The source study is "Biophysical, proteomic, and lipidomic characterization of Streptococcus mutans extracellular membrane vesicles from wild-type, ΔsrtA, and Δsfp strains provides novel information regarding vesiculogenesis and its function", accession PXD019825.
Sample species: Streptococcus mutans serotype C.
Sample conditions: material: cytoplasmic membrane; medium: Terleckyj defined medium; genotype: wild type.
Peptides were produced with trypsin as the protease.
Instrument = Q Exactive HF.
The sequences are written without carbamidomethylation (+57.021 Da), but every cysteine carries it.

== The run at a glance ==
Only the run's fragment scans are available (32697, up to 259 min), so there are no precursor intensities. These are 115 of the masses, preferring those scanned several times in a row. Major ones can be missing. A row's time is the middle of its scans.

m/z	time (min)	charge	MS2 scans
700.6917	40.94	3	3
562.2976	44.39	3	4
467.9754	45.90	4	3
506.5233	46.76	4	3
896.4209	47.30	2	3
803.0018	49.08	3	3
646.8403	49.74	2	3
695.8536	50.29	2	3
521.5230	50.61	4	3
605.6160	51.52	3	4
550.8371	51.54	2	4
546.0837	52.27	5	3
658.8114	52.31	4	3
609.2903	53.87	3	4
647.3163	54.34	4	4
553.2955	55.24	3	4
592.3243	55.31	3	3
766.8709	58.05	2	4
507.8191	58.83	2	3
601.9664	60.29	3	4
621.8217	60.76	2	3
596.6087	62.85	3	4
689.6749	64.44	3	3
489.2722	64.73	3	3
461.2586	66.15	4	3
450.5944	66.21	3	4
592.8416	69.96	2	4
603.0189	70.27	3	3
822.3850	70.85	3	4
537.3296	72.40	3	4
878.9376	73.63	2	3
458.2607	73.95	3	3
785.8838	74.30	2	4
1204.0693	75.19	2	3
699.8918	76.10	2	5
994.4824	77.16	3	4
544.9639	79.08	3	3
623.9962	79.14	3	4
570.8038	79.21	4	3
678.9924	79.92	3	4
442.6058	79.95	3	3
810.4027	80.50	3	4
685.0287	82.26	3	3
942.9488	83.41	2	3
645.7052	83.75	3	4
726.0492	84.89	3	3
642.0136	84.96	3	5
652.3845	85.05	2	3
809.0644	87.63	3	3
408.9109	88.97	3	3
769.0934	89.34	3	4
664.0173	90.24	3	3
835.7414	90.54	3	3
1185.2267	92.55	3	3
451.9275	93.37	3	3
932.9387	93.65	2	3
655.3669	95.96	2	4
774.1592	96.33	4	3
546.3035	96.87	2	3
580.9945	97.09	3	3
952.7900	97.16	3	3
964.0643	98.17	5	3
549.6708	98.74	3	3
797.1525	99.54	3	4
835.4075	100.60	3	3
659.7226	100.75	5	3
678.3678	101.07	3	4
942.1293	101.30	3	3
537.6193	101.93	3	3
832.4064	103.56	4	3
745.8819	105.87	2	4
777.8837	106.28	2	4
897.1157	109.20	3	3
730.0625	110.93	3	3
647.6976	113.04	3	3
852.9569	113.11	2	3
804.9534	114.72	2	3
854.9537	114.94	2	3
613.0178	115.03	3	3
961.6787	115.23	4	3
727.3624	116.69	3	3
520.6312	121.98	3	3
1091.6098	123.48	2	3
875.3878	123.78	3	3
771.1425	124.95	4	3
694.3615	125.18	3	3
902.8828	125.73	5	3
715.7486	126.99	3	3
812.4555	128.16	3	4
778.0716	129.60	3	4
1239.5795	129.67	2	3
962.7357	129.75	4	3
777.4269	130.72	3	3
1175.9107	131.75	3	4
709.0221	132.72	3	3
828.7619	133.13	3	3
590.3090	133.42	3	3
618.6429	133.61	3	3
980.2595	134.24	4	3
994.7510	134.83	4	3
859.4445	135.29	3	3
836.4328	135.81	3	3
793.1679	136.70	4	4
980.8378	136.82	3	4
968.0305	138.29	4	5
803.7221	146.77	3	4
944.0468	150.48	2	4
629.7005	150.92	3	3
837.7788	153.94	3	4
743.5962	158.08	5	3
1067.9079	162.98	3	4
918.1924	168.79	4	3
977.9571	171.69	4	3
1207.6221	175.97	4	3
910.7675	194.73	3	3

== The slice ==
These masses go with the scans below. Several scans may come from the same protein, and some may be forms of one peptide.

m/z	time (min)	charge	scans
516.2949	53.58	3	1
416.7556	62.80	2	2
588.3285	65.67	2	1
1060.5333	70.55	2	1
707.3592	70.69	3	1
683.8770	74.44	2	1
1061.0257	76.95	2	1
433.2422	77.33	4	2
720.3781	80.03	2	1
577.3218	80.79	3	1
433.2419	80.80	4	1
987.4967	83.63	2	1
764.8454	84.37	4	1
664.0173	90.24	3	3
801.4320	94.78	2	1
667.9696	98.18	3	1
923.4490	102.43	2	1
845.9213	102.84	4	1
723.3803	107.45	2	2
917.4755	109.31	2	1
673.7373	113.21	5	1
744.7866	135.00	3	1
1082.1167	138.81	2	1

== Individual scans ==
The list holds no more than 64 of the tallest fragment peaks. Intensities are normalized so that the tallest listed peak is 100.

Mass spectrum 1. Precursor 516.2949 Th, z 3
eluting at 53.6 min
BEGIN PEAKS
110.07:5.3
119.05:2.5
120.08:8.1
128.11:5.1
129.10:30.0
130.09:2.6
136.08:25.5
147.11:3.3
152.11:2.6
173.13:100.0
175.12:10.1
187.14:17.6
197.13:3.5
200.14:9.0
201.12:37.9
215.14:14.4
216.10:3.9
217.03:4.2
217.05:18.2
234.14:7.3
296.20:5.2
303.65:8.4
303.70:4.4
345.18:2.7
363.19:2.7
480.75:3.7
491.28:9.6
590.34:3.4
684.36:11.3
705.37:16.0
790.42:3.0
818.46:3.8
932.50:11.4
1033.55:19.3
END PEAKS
Fragment matches:
- y1-H2O, 129.10
- y1-NH3, 130.09
- y1, 147.11
- a2, 173.13
- internal LT-CO, 187.14
- internal LT-H2O, 197.13
- b2, 201.12
- internal LT, 215.14
- internal TN, 216.10
- y2, 234.14
- b3-H2O, 296.20
- y3-H2O, 345.18
- y3, 363.19
- y4, 491.28
- y6, 705.37
- y7, 818.46
- y8, 932.50
- y9, 1033.55
Best candidate: SLLTVTNIDVKESK (confident)
From: Purine operon repressor (purR, Q8DVV6)

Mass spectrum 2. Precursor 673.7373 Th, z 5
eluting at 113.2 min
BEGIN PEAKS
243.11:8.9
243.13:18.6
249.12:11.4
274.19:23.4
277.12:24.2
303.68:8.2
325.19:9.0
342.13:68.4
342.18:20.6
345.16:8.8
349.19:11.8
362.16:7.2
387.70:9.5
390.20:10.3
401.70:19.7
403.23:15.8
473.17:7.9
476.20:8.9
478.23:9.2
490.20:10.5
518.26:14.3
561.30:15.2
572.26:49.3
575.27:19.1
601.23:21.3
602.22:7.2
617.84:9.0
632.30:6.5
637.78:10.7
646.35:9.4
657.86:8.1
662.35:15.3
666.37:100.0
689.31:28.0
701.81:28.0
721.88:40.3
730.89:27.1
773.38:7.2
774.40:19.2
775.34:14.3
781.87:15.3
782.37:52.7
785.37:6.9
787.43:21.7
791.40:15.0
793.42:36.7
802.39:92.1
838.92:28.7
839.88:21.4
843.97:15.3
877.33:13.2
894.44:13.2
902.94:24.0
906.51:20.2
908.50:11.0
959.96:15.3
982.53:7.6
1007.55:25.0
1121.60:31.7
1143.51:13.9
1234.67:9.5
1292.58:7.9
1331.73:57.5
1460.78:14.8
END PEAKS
Fragment matches:
- internal EL, 243.13
- internal FE-CO, 249.12
- y2, 274.19
- internal FE, 277.12
- internal PLN, 325.19
- internal PED, 342.13
- b7++, 345.16
- b3, 362.16
- internal FEL, 390.20
- b8++, 401.70
- y3, 403.23
- internal PEDM, 473.17
- b4, 476.20
- y4, 518.26
- y9++, 561.30
- b11++, 572.26
- b5, 575.27
- internal PEDMQ, 601.23
- y10++, 617.84
- b6, 632.30
- b12++, 637.78
- y5, 646.35
- y11-NH3++, 657.86
- y11++, 666.37
- b7, 689.31
- b13++, 701.81
- y12-H2O++, 721.88
- y12++, 730.89
- a8, 774.40
- b14++, 775.34
- b8-NH3, 785.37
- y13++, 787.43
- y6, 793.42
- b8, 802.39
- b15++, 839.88
- y14++, 843.97
- y7, 906.51
- y15++, 908.50
- y8, 1007.55
- y9, 1121.60
- b11, 1143.51
- y10, 1234.67
- y11, 1331.73
- y12, 1460.78
Best candidate: SHHNVGGLPEDMQFELIEPLNTLFKDEVR (confident)
From: GMP synthase [glutamine-hydrolyzing] (guaA, Q8DU81)

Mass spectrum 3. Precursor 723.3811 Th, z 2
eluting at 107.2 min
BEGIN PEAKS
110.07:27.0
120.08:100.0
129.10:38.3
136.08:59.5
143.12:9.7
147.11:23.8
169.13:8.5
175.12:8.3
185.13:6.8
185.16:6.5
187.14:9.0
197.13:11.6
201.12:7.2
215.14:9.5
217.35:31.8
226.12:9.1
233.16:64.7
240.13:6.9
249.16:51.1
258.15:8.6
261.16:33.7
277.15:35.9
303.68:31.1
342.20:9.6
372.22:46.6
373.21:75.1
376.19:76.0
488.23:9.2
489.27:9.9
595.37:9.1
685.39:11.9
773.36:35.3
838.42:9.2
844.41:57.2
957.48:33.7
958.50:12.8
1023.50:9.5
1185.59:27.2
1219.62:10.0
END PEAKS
Fragment matches:
- immonium F, 120.08
- y1-H2O, 129.10
- y1, 147.11
- internal LA, 185.13
- a2, 233.16
- y2-H2O, 258.15
- b2, 261.16
- y3, 373.21
- b3, 376.19
- y4, 488.23
- b4, 489.27
- y7, 773.36
- y8, 844.41
- y9, 957.48
- y11, 1185.59
Best candidate: FLDLLAGIDDPEK (confident)
From: GMP synthase [glutamine-hydrolyzing] (guaA, Q8DU81)

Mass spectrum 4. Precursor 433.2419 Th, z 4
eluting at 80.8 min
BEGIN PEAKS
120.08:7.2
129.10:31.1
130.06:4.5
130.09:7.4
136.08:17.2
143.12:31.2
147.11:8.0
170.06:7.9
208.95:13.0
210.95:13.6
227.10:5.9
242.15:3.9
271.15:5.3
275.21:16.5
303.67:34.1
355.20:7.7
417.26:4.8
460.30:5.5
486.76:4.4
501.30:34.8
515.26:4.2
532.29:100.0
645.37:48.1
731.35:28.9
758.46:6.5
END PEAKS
Fragment matches:
- immonium F, 120.08
- y1-H2O, 129.10
- y1-NH3, 130.09
- y1, 147.11
- internal PE, 227.10
- y4-H2O++, 242.15
- y2, 275.21
- internal PEK, 355.20
- b3, 417.26
- y9++, 486.76
- y4, 501.30
- b4-NH3, 515.26
- b4, 532.29
- b5, 645.37
- y6, 731.35
- b6, 758.46
Best candidate: RFLDLLAGIDDPEKK (confident)
From: GMP synthase [glutamine-hydrolyzing] (guaA, Q8DU81)

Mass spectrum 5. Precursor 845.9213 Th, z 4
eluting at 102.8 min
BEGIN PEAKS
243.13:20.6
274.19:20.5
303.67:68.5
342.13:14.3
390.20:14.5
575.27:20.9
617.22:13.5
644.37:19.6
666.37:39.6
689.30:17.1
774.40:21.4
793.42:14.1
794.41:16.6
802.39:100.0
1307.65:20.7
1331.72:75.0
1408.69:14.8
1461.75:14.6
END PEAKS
Compared with scan 2, this peptide measures about 16.01 Da heavier. Recurring here: that scan's b5, b7, b8, y2, y6, y11 and y11++.
Fragment matches:
- internal EL, 243.13
- y2, 274.19
- b5, 575.27
- internal PEDM[Oxidation]Q, 617.22
- y11++, 666.37
- b7, 689.30
- a8, 774.40
- y6, 793.42
- b8, 802.39
- y11, 1331.72
Best candidate: SHHNVGGLPEDM[Oxidation]QFELIEPLNTLFKDEVR (tentative)
From: GMP synthase [glutamine-hydrolyzing] (guaA, Q8DU81), if the peptide is right

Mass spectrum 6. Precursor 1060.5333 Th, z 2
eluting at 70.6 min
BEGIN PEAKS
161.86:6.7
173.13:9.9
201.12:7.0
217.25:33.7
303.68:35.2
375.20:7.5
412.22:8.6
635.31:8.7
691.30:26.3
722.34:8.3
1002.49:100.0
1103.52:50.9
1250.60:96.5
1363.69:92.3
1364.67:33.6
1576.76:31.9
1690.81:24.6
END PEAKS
Fragment matches:
- internal IS-CO, 173.13
- internal IS, 201.12
- y3, 375.20
- y6, 691.30
- y9, 1002.49
- y10, 1103.52
- y11, 1250.60
Best candidate: TITGANGGVVFTPTISNDEAR (fairly confident)
From: Purine operon repressor (purR, Q8DVV6)

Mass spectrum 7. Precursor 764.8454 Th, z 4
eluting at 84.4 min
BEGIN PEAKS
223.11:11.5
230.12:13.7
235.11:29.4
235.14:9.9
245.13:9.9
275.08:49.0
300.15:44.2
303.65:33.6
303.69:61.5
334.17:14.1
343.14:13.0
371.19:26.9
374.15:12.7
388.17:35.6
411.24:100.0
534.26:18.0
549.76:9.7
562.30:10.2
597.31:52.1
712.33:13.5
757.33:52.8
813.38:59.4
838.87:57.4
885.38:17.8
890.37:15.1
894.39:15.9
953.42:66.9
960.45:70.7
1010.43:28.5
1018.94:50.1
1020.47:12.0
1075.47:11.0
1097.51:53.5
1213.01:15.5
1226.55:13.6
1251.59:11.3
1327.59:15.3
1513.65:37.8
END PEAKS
Fragment matches:
- internal AY, 235.11
- internal IM, 245.13
- internal CN, 275.08
- b3, 300.15
- internal VAY, 334.17
- b4, 371.19
- internal VCN, 374.15
- internal CNI, 388.17
- y3, 411.24
- b5, 534.26
- y5, 597.31
- y6, 712.33
- y13++, 757.33
- y7, 813.38
- y14++, 838.87
- b8-NH3, 890.37
- y15-NH3++, 894.39
- y16++, 953.42
- y8, 960.45
- y17-NH3++, 1010.43
- y17++, 1018.94
- b9, 1020.47
- y18++, 1075.47
- y9, 1097.51
- y10, 1226.55
- y11, 1327.59
- y13, 1513.65
Best candidate: AEVAYVCNIMTQYGETEHFTDADHVR (confident)
From: Putative gluconeogenesis factor (IGS65_001805, A0AAX1K403)

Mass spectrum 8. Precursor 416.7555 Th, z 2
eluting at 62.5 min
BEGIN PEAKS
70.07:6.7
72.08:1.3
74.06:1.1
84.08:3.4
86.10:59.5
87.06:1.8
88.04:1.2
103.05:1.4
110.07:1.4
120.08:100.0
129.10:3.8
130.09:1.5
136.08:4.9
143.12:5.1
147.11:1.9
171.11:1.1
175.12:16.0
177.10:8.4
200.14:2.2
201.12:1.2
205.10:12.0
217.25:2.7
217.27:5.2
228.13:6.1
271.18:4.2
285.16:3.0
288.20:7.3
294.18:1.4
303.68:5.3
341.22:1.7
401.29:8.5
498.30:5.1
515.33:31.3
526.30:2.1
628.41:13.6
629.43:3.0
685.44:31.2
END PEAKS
Fragment matches:
- immonium L/I, 86.10
- immonium N, 87.06
- immonium F, 120.08
- internal GL-CO, 143.12
- internal GL, 171.11
- y1, 175.12
- a2, 177.10
- internal LN-CO, 200.14
- b2, 205.10
- internal LN, 228.13
- y2-NH3, 271.18
- internal GLN, 285.16
- y2, 288.20
- internal LNI, 341.22
- y3, 401.29
- y4-NH3, 498.30
- y4, 515.33
- y5, 628.41
- y6, 685.44
Best candidate: FGLNIIR (confident)
From: GMP synthase [glutamine-hydrolyzing] (guaA, Q8DU81)

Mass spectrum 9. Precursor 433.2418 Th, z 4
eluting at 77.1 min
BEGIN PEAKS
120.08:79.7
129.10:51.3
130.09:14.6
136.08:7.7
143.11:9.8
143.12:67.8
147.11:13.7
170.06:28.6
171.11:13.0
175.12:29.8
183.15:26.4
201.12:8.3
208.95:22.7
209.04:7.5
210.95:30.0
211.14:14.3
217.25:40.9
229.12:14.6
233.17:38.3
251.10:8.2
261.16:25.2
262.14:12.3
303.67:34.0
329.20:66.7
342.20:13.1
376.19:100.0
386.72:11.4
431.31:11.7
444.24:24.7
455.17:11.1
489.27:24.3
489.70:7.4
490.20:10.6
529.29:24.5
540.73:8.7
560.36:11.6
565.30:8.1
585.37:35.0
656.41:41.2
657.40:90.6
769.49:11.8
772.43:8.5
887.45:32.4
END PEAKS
Against scan 3, this peptide measures about 284.19 Da heavier. Shared peaks include that scan's b2, b3 and b4. Shifted by that mass: that scan's y1 to 431.31 (y3 here), y3 to 657.40 (y5 here), y4 to 772.43 (y6 here).
Fragment matches:
- immonium F, 120.08
- internal GI-CO, 143.12
- internal GI, 171.11
- y1, 175.12
- internal LD-CO, 201.12
- internal LD, 229.12
- a2, 233.17
- b2, 261.16
- y5++, 329.20
- internal LDL, 342.20
- b3, 376.19
- y6++, 386.72
- y3, 431.31
- y7++, 444.24
- b4, 489.27
- y9++, 529.29
- y4, 560.36
- y5, 657.40
- y6, 772.43
- y7, 887.45
Best candidate: FLDLLAGIDDPEKKR (confident)
From: GMP synthase [glutamine-hydrolyzing] (guaA, Q8DU81)

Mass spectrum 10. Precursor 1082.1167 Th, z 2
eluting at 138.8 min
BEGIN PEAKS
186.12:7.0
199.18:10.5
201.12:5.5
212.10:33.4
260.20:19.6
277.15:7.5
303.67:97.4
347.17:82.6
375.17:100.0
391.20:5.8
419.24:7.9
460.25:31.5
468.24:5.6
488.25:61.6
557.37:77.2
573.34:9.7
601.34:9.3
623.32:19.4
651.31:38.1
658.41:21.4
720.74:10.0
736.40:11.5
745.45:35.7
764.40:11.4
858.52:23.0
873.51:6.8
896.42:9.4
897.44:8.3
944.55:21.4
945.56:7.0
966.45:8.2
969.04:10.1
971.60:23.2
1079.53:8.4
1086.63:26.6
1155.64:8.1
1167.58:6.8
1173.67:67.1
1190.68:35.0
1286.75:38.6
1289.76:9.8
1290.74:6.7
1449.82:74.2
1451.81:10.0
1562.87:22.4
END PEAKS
Fragment matches:
- a2, 199.18
- internal PGG, 212.10
- y2, 260.20
- internal PGGY, 375.17
- internal GGYI, 391.20
- internal PGGYI, 488.25
- y5, 557.37
- a6, 573.34
- b6, 601.34
- internal PGGYIY, 651.31
- y6, 658.41
- y7, 745.45
- y8, 858.52
- y18++, 969.04
- y9, 971.60
- y10, 1086.63
- y11-H2O, 1155.64
- y11, 1173.67
- y12, 1286.75
- y13, 1449.82
Best candidate: ILPGGYIYLSDLLSTPSILK (confident)
From: Purine operon repressor (purR, Q8DVV6)
Probable second peptide in the scan: ADDEQDEAVFVASTIANIVR (2+), giving y8 873.51, y9 944.55, y11 1190.68, y12 1289.76

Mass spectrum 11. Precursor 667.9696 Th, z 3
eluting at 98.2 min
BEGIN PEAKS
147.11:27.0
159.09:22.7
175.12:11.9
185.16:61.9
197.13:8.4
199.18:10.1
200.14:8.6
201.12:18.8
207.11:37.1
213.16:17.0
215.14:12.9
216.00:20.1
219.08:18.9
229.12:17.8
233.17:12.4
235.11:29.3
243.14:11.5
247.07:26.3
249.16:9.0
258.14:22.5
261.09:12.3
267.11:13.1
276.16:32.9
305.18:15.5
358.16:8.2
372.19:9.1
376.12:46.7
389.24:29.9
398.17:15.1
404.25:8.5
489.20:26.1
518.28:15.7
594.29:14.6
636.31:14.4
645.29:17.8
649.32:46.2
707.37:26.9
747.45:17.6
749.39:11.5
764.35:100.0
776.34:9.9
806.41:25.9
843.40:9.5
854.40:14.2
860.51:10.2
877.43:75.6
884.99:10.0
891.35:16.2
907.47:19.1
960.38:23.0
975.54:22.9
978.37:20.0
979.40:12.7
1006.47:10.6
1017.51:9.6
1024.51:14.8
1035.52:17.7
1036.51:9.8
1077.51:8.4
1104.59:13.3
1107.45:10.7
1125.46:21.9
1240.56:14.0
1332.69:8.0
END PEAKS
Fragment matches:
- y1, 147.11
- immonium W, 159.09
- b2, 200.14
- y2-H2O, 258.14
- y2, 276.16
- b4, 372.19
- internal DME, 376.12
- y3, 389.24
- internal IDME, 489.20
- y4, 518.28
- b6, 645.29
- y5, 649.32
- y6, 764.35
- b7, 776.34
- y7, 877.43
- b9-H2O, 960.38
- y8, 1024.51
- b10-H2O, 1107.45
- b10, 1125.46
Best candidate: AKGDWSMDSFIDMEIEK (confident)
From: GMP synthase [glutamine-hydrolyzing] (guaA, Q8DU81)
Probable second peptide in the scan: LVYAYLKDEELDLEDLTNKVSAK (4+), giving b2 213.16, y3 305.18, y4 404.25, y8 860.51, y9 975.54, y10 1104.59, y12 1332.69

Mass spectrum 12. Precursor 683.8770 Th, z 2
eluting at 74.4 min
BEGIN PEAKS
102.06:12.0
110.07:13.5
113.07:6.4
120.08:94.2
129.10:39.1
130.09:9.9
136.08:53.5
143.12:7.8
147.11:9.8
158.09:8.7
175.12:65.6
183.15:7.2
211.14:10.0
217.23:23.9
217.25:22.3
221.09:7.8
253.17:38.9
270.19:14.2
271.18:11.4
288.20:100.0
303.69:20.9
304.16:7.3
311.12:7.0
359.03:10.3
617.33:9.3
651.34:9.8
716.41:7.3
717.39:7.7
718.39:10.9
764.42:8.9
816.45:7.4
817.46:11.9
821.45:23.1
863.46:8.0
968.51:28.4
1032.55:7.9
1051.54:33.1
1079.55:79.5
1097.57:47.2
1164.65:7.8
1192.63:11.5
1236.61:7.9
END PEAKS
Fragment matches:
- immonium E, 102.06
- immonium F, 120.08
- y1-NH3, 158.09
- y1, 175.12
- b2-NH3, 253.17
- b2, 270.19
- y2-NH3, 271.18
- y2, 288.20
- y5, 651.34
- b6, 716.41
- y6, 764.42
- y7, 821.45
- b7, 863.46
- y8, 968.51
- b9, 1079.55
- y9, 1097.57
- b10, 1192.63
Best candidate: IREFGIFSELR (confident)
From: GMP synthase [glutamine-hydrolyzing] (guaA, Q8DU81)

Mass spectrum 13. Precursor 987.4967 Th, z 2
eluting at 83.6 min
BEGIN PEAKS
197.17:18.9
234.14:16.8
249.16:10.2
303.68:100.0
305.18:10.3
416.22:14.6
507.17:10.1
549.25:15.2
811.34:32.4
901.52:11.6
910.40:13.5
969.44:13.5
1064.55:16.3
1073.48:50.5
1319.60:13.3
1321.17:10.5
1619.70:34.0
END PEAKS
Fragment matches:
- y2, 234.14
- y3, 305.18
- y4-H2O, 416.22
- internal FDDE, 507.17
- y5, 549.25
- y7, 811.34
- b8, 901.52
- y8, 910.40
- y9, 1073.48
- y11, 1319.60
- y14, 1619.70
Best candidate: KIIGNEFVYVFDDEASK (confident)
From: GMP synthase [glutamine-hydrolyzing] (guaA, Q8DU81)

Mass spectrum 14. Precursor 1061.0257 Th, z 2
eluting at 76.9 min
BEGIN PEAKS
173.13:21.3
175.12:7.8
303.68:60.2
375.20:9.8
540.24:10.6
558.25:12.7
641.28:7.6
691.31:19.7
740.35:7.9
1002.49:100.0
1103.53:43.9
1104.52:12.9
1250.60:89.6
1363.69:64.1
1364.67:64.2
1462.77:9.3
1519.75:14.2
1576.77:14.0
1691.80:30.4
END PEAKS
Fragment matches:
- a2, 173.13
- y1, 175.12
- y3, 375.20
- b8-NH3, 641.28
- b9-NH3, 740.35
- y10, 1104.52
- y12, 1364.67
- y16, 1691.80
Best candidate: TVTGANGGVIFTPTISDDEAR (fairly confident)
From: a variant or close relative of Purine operon repressor (purR, Q8DVV6)

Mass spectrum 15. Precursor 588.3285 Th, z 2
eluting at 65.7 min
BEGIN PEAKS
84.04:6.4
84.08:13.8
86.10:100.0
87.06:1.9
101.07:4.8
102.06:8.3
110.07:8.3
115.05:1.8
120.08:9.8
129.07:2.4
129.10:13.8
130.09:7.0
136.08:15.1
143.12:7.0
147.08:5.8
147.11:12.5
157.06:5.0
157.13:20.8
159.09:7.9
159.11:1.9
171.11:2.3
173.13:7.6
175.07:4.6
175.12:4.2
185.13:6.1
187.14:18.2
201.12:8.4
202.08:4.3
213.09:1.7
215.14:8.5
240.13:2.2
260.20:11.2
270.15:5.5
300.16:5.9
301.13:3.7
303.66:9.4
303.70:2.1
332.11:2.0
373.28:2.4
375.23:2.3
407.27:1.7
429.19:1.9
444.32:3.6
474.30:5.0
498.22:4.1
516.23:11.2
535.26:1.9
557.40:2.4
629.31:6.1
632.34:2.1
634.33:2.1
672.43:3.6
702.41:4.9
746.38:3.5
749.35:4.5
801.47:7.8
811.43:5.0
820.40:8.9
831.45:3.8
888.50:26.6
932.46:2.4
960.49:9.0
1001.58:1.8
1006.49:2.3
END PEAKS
Fragment matches:
- immonium E-H2O, 84.04
- immonium K-NH3, 84.08
- immonium L/I, 86.10
- immonium E, 102.06
- y1-H2O, 129.10
- y1-NH3, 130.09
- a2, 147.08
- y1, 147.11
- b2-H2O, 157.06
- internal IA-CO, 157.13
- internal SI-CO, 173.13
- b2, 175.07
- internal IA, 185.13
- internal SI, 201.12
- y2, 260.20
- b3-H2O, 270.15
- internal DIA, 300.16
- internal SED, 332.11
- y3, 373.28
- internal EDIA, 429.19
- y4, 444.32
- y5, 557.40
- y6, 672.43
- y7, 801.47
- y8, 888.50
- y9, 1001.58
Best candidate: SSISEDIAIIK (confident)
From: Purine operon repressor (purR, Q8DVV6)

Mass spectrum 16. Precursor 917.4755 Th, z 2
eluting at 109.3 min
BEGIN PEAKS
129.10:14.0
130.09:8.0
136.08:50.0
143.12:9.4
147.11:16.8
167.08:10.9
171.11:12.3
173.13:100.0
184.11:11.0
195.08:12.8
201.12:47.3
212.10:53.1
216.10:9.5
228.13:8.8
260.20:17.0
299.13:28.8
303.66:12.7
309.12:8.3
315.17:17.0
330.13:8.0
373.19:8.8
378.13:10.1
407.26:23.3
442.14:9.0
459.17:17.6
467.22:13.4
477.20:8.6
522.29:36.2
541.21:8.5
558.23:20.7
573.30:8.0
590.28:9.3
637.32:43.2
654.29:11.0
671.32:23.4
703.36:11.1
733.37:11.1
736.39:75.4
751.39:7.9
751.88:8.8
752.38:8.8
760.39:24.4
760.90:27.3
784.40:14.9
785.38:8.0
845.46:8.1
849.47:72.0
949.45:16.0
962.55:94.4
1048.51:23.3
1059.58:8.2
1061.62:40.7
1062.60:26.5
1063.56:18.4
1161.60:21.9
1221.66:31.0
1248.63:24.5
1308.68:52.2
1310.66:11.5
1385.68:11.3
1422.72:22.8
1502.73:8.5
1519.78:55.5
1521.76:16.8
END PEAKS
Fragment matches:
- y1-H2O, 129.10
- y1-NH3, 130.09
- y1, 147.11
- a2, 173.13
- internal NP-CO, 184.11
- b2, 201.12
- internal NP, 212.10
- internal LN, 228.13
- y2, 260.20
- internal PNS, 299.13
- b3, 315.17
- internal VDD, 330.13
- internal CVL, 373.19
- internal DDF, 378.13
- y3, 407.26
- internal PNSC, 459.17
- internal VDDF, 477.20
- y4, 522.29
- internal PNSCV, 558.23
- y5, 637.32
- internal PNSCVL, 671.32
- y6, 736.39
- y13-H2O++, 751.39
- y13-NH3++, 751.88
- y13++, 760.39
- y13++ 13C, 760.90
- y7, 849.47
- y8, 962.55
- y9, 1061.62
- y10, 1221.66
- y11, 1308.68
- y12, 1422.72
- y13, 1519.78
Best candidate: SLNPNSCVLIVDDFLK (confident)
From: Purine operon repressor (purR, Q8DVV6)

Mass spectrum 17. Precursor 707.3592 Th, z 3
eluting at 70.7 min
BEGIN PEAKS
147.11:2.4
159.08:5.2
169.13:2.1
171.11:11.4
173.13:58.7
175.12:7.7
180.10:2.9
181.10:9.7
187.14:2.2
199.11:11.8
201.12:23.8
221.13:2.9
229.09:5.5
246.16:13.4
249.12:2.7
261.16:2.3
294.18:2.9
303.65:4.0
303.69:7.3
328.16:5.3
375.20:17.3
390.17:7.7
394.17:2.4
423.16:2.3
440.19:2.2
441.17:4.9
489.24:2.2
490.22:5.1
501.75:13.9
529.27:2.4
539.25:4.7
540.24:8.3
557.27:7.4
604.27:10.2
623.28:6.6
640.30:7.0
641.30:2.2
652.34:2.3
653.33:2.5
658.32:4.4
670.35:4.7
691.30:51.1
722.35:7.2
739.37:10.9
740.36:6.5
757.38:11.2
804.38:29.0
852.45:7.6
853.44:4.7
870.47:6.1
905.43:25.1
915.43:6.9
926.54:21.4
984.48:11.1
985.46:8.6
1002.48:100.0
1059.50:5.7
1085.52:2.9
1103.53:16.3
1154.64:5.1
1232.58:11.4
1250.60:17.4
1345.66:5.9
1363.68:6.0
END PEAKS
Same neutral mass as scan 6, at another charge and at about the same time. Shared peaks include scan 6's y3, y6, y9, y10 and y11.
Fragment matches:
- internal TG, 159.08
- internal TP-CO, 171.11
- internal IS-CO, 173.13
- y1, 175.12
- internal TP-H2O, 181.10
- a2, 187.14
- internal TP, 199.11
- internal IS, 201.12
- internal FT-CO, 221.13
- internal NGG, 229.09
- y2, 246.16
- internal FT, 249.12
- internal NGGV, 328.16
- y3, 375.20
- y4, 490.22
- y9++, 501.75
- y5, 604.27
- y6, 691.30
- y7, 804.38
- b10-H2O, 852.45
- b10-NH3, 853.44
- b10, 870.47
- y8, 905.43
- y9-H2O, 984.48
- y9-NH3, 985.46
- y9, 1002.48
- y10-H2O, 1085.52
- y10, 1103.53
- y11-H2O, 1232.58
- y11, 1250.60
Best candidate: TITGANGGVVFTPTISNDEAR (confident)
From: Purine operon repressor (purR, Q8DVV6)

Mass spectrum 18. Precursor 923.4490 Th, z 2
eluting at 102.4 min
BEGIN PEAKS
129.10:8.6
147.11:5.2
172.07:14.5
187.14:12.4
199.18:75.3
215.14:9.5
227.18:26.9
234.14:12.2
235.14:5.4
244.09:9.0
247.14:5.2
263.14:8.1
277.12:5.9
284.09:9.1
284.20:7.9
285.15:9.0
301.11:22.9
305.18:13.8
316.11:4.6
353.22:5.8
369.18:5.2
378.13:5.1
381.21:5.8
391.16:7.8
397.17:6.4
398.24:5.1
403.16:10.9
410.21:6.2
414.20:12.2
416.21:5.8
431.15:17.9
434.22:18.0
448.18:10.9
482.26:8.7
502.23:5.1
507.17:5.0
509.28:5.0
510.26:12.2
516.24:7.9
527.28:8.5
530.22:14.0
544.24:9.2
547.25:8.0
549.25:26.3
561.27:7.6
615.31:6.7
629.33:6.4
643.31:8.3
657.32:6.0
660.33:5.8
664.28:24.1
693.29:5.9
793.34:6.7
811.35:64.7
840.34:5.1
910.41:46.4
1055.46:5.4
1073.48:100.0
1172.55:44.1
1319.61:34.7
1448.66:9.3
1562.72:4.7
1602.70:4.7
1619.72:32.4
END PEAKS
Compared with scan 13, this peptide measures about 128.10 Da lighter. The peaks in common include scan 13's y2, y3, y5, y7, y8, y9, y11 and y14.
Fragment matches:
- y1-H2O, 129.10
- y1, 147.11
- internal GN, 172.07
- a2, 199.18
- b2, 227.18
- y2, 234.14
- internal VY-CO, 235.14
- internal NE, 244.09
- internal FV, 247.14
- internal VY, 263.14
- internal EF, 277.12
- b3, 284.20
- internal IGN, 285.15
- internal GNE, 301.11
- y3, 305.18
- internal DEA, 316.11
- internal FDD, 378.13
- b4-NH3, 381.21
- internal NEF, 391.16
- b4, 398.24
- internal FVY, 410.21
- internal IGNE, 414.20
- y4-H2O, 416.21
- y4, 434.22
- internal GNEF, 448.18
- internal FDDE, 507.17
- b5-H2O, 509.28
- b5-NH3, 510.26
- b5, 527.28
- y5, 549.25
- b6-NH3, 657.32
- y6, 664.28
- y7-H2O, 793.34
- y7, 811.35
- y8, 910.41
- y9-H2O, 1055.46
- y9, 1073.48
- y10, 1172.55
- y11, 1319.61
- y12, 1448.66
- y14-NH3, 1602.70
- y14, 1619.72
Best candidate: IIGNEFVYVFDDEASK (confident)
From: GMP synthase [glutamine-hydrolyzing] (guaA, Q8DU81)

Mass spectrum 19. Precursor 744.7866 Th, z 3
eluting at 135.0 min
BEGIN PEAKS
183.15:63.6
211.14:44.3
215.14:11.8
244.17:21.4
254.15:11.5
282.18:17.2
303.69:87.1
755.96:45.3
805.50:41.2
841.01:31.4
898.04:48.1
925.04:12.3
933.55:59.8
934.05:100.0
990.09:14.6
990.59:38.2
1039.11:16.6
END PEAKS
Fragment matches:
- b3, 254.15
- internal PLA, 282.18
- y13++, 755.96
- y14++, 805.50
- y15++, 841.01
- y16++, 898.04
- y17-NH3++, 925.04
- y17++, 933.55
- y17++ 13C, 934.05
- y18++, 990.09
Best candidate: GVPLANAVANILNVPFVIVRR (fairly confident)
From: Purine operon repressor (purR, Q8DVV6)

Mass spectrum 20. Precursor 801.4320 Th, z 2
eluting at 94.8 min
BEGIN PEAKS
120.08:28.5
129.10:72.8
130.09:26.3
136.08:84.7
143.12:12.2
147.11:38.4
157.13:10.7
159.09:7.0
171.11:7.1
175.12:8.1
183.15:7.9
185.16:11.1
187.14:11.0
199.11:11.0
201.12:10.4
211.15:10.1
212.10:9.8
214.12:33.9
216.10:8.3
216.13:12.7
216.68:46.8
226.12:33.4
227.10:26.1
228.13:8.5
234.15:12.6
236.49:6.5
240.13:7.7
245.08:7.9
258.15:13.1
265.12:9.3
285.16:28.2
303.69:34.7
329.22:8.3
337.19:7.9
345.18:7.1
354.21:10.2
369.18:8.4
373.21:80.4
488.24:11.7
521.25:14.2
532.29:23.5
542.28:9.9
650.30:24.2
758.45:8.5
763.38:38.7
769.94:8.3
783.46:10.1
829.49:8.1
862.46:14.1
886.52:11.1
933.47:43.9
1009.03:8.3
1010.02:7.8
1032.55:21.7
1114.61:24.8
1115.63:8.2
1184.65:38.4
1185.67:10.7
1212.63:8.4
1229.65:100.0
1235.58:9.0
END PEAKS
Against scan 4, the neutral mass is about 128.09 Da lighter. Recurring here: scan 4's b4, b6 and y1. Shifted by that mass: that scan's y4 to 373.21 (y3 here).
Fragment matches:
- immonium F, 120.08
- y1-H2O, 129.10
- y1-NH3, 130.09
- y1, 147.11
- y2-H2O, 258.15
- y3, 373.21
- y4, 488.24
- b4, 532.29
- b6, 758.45
- b7, 829.49
- b8, 886.52
- b10, 1114.61
- b11-NH3, 1212.63
- b11, 1229.65
Best candidate: RFLDLLAGIDDPEK (confident)
From: GMP synthase [glutamine-hydrolyzing] (guaA, Q8DU81)
Probable second peptide in the scan: SKIIGIDLGTTNSAVAVLEGTESK (3+), giving b2 216.13, y2 234.15, b3 329.22, y5 521.25, y6 650.30, y7 763.38, y10 1032.55

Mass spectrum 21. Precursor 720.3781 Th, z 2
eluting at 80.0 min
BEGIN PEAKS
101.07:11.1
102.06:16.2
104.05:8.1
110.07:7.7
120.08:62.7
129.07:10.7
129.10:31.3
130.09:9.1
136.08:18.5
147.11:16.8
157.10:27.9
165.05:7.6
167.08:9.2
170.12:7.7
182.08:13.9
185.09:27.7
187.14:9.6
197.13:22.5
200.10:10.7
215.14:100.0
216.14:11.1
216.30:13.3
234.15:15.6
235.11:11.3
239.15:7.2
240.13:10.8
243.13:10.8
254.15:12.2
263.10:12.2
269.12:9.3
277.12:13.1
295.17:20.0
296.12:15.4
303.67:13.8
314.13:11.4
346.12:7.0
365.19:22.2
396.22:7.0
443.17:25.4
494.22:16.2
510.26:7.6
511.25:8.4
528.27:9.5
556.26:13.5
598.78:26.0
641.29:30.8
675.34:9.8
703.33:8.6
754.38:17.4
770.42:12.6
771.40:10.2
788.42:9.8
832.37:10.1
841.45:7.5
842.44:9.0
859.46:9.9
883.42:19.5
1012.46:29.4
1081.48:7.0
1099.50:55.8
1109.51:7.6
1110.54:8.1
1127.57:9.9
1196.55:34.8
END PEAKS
Fragment matches:
- a1, 101.07
- immonium F, 120.08
- immonium Y, 136.08
- y1, 182.08
- b2-H2O, 239.15
- b2-NH3, 240.13
- y2, 295.17
- b4-NH3, 396.22
- b5-H2O, 510.26
- b5-NH3, 511.25
- b5, 528.27
- b6, 675.34
- b7-H2O, 770.42
- b7-NH3, 771.40
- b7, 788.42
- b8-H2O, 841.45
- b8-NH3, 842.44
- b8, 859.46
- b11-H2O, 1127.57
Best candidate: QKGVDFLAQGTLY (confident)
From: GMP synthase [glutamine-hydrolyzing] (guaA, Q8DU81)

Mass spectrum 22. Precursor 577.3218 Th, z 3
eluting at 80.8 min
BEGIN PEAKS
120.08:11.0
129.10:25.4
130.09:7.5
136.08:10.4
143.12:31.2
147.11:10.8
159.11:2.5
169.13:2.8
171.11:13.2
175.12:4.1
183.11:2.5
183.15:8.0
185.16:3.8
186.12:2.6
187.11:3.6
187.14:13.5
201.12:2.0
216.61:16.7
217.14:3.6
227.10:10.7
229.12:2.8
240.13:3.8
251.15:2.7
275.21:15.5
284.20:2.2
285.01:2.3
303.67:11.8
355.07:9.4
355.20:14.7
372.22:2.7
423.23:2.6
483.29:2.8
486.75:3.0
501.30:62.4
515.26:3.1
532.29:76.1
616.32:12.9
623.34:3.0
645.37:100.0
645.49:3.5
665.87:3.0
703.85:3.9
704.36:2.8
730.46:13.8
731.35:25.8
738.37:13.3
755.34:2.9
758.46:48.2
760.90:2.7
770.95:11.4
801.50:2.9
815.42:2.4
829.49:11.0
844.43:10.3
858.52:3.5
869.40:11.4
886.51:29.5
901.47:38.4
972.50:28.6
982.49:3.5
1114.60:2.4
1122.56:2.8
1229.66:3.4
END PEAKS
Same neutral mass as scan 4, at another charge and at about the same time. The peaks in common include that scan's b4, b5, b6, y1, y2, y4, y6 and y9++.
Fragment matches:
- immonium F, 120.08
- y1-H2O, 129.10
- y1-NH3, 130.09
- internal GI-CO, 143.12
- y1, 147.11
- internal GI, 171.11
- internal LD-CO, 201.12
- internal PE, 227.10
- internal LD, 229.12
- y4++, 251.15
- y2, 275.21
- internal PEK, 355.20
- y4-H2O, 483.29
- y9++, 486.75
- y4, 501.30
- b4-NH3, 515.26
- b4, 532.29
- y5, 616.32
- b5, 645.37
- a6, 730.46
- y6, 731.35
- b6, 758.46
- a7, 801.50
- b7, 829.49
- y7, 844.43
- a8, 858.52
- b8, 886.51
- y8, 901.47
- y9, 972.50
- b11, 1229.66
Best candidate: RFLDLLAGIDDPEKK (confident)
From: GMP synthase [glutamine-hydrolyzing] (guaA, Q8DU81)

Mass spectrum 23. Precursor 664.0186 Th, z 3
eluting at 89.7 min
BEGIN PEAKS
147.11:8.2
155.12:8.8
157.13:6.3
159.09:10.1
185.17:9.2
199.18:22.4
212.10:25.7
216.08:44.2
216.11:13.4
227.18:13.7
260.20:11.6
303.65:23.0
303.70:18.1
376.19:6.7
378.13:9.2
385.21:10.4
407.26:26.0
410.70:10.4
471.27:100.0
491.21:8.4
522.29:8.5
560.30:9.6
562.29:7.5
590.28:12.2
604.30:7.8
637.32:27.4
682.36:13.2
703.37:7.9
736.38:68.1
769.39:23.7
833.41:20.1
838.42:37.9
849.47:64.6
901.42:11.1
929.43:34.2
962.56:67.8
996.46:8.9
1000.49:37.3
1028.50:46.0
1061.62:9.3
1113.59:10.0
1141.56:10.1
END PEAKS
Against scan 16, this peptide measures about 156.10 Da heavier. Recurring here: scan 16's y2, y3, y4, y5, y6, y7, y8 and y9. Moved by the same mass: scan 16's b3 to 471.27 (b4 here).
Fragment matches:
- y1, 147.11
- internal LI-CO, 199.18
- internal NP, 212.10
- internal LI, 227.18
- y2, 260.20
- b7-H2O++, 376.19
- internal DDF, 378.13
- b7++, 385.21
- y3, 407.26
- b4, 471.27
- internal DDFL, 491.21
- y4, 522.29
- b10-H2O++, 562.29
- y5, 637.32
- b6, 682.36
- y6, 736.38
- b7, 769.39
- y7, 849.47
- b8, 929.43
- y8, 962.56
- a9, 1000.49
- b9, 1028.50
- y9, 1061.62
- a10, 1113.59
- b10, 1141.56
Best candidate: RSLNPNSCVLIVDDFLK (confident)
From: Purine operon repressor (purR, Q8DVV6)

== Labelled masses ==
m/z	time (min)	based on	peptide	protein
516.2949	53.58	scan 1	SLLTVTNIDVKESK	purR
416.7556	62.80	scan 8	FGLNIIR	guaA
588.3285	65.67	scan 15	SSISEDIAIIK	purR
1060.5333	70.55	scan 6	TITGANGGVVFTPTISNDEAR	purR
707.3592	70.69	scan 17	TITGANGGVVFTPTISNDEAR	purR
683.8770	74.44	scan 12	IREFGIFSELR	guaA
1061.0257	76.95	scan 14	TVTGANGGVIFTPTISDDEAR	a variant or close relative of purR
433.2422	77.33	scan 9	FLDLLAGIDDPEKKR	guaA
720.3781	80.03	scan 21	QKGVDFLAQGTLY	guaA
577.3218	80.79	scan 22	RFLDLLAGIDDPEKK	guaA
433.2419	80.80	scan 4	RFLDLLAGIDDPEKK	guaA
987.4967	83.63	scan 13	KIIGNEFVYVFDDEASK	guaA
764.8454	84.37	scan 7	AEVAYVCNIMTQYGETEHFTDADHVR	Putative gluconeogenesis factor (A0AAX1K403)
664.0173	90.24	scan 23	RSLNPNSCVLIVDDFLK	purR
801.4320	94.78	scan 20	RFLDLLAGIDDPEK	guaA
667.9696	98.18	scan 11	AKGDWSMDSFIDMEIEK	guaA
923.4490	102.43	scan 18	IIGNEFVYVFDDEASK	guaA
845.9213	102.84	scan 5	SHHNVGGLPEDM[Oxidation]QFELIEPLNTLFKDEVR (uncertain)	guaA, if the peptide is right
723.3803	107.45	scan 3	FLDLLAGIDDPEK	guaA
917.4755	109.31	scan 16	SLNPNSCVLIVDDFLK	purR
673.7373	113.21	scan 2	SHHNVGGLPEDMQFELIEPLNTLFKDEVR	guaA
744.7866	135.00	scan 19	GVPLANAVANILNVPFVIVRR	purR
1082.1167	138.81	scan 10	ILPGGYIYLSDLLSTPSILK	purR

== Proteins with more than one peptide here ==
- Scans 1, 6, 10, 14, 15, 16, 17, 19 and 23: 8 peptides of Purine operon repressor (purR, Q8DVV6) or of its close relatives.
- Scans 2, 3, 4, 8, 9, 11, 12, 13, 18, 20, 21 and 22: 11 peptides of GMP synthase [glutamine-hydrolyzing] (guaA, Q8DU81). These scans cover residues 27-37, 199-215, 276-282, 288-333 and 349-377 of its 517 residues. Scan 5 may belong here too.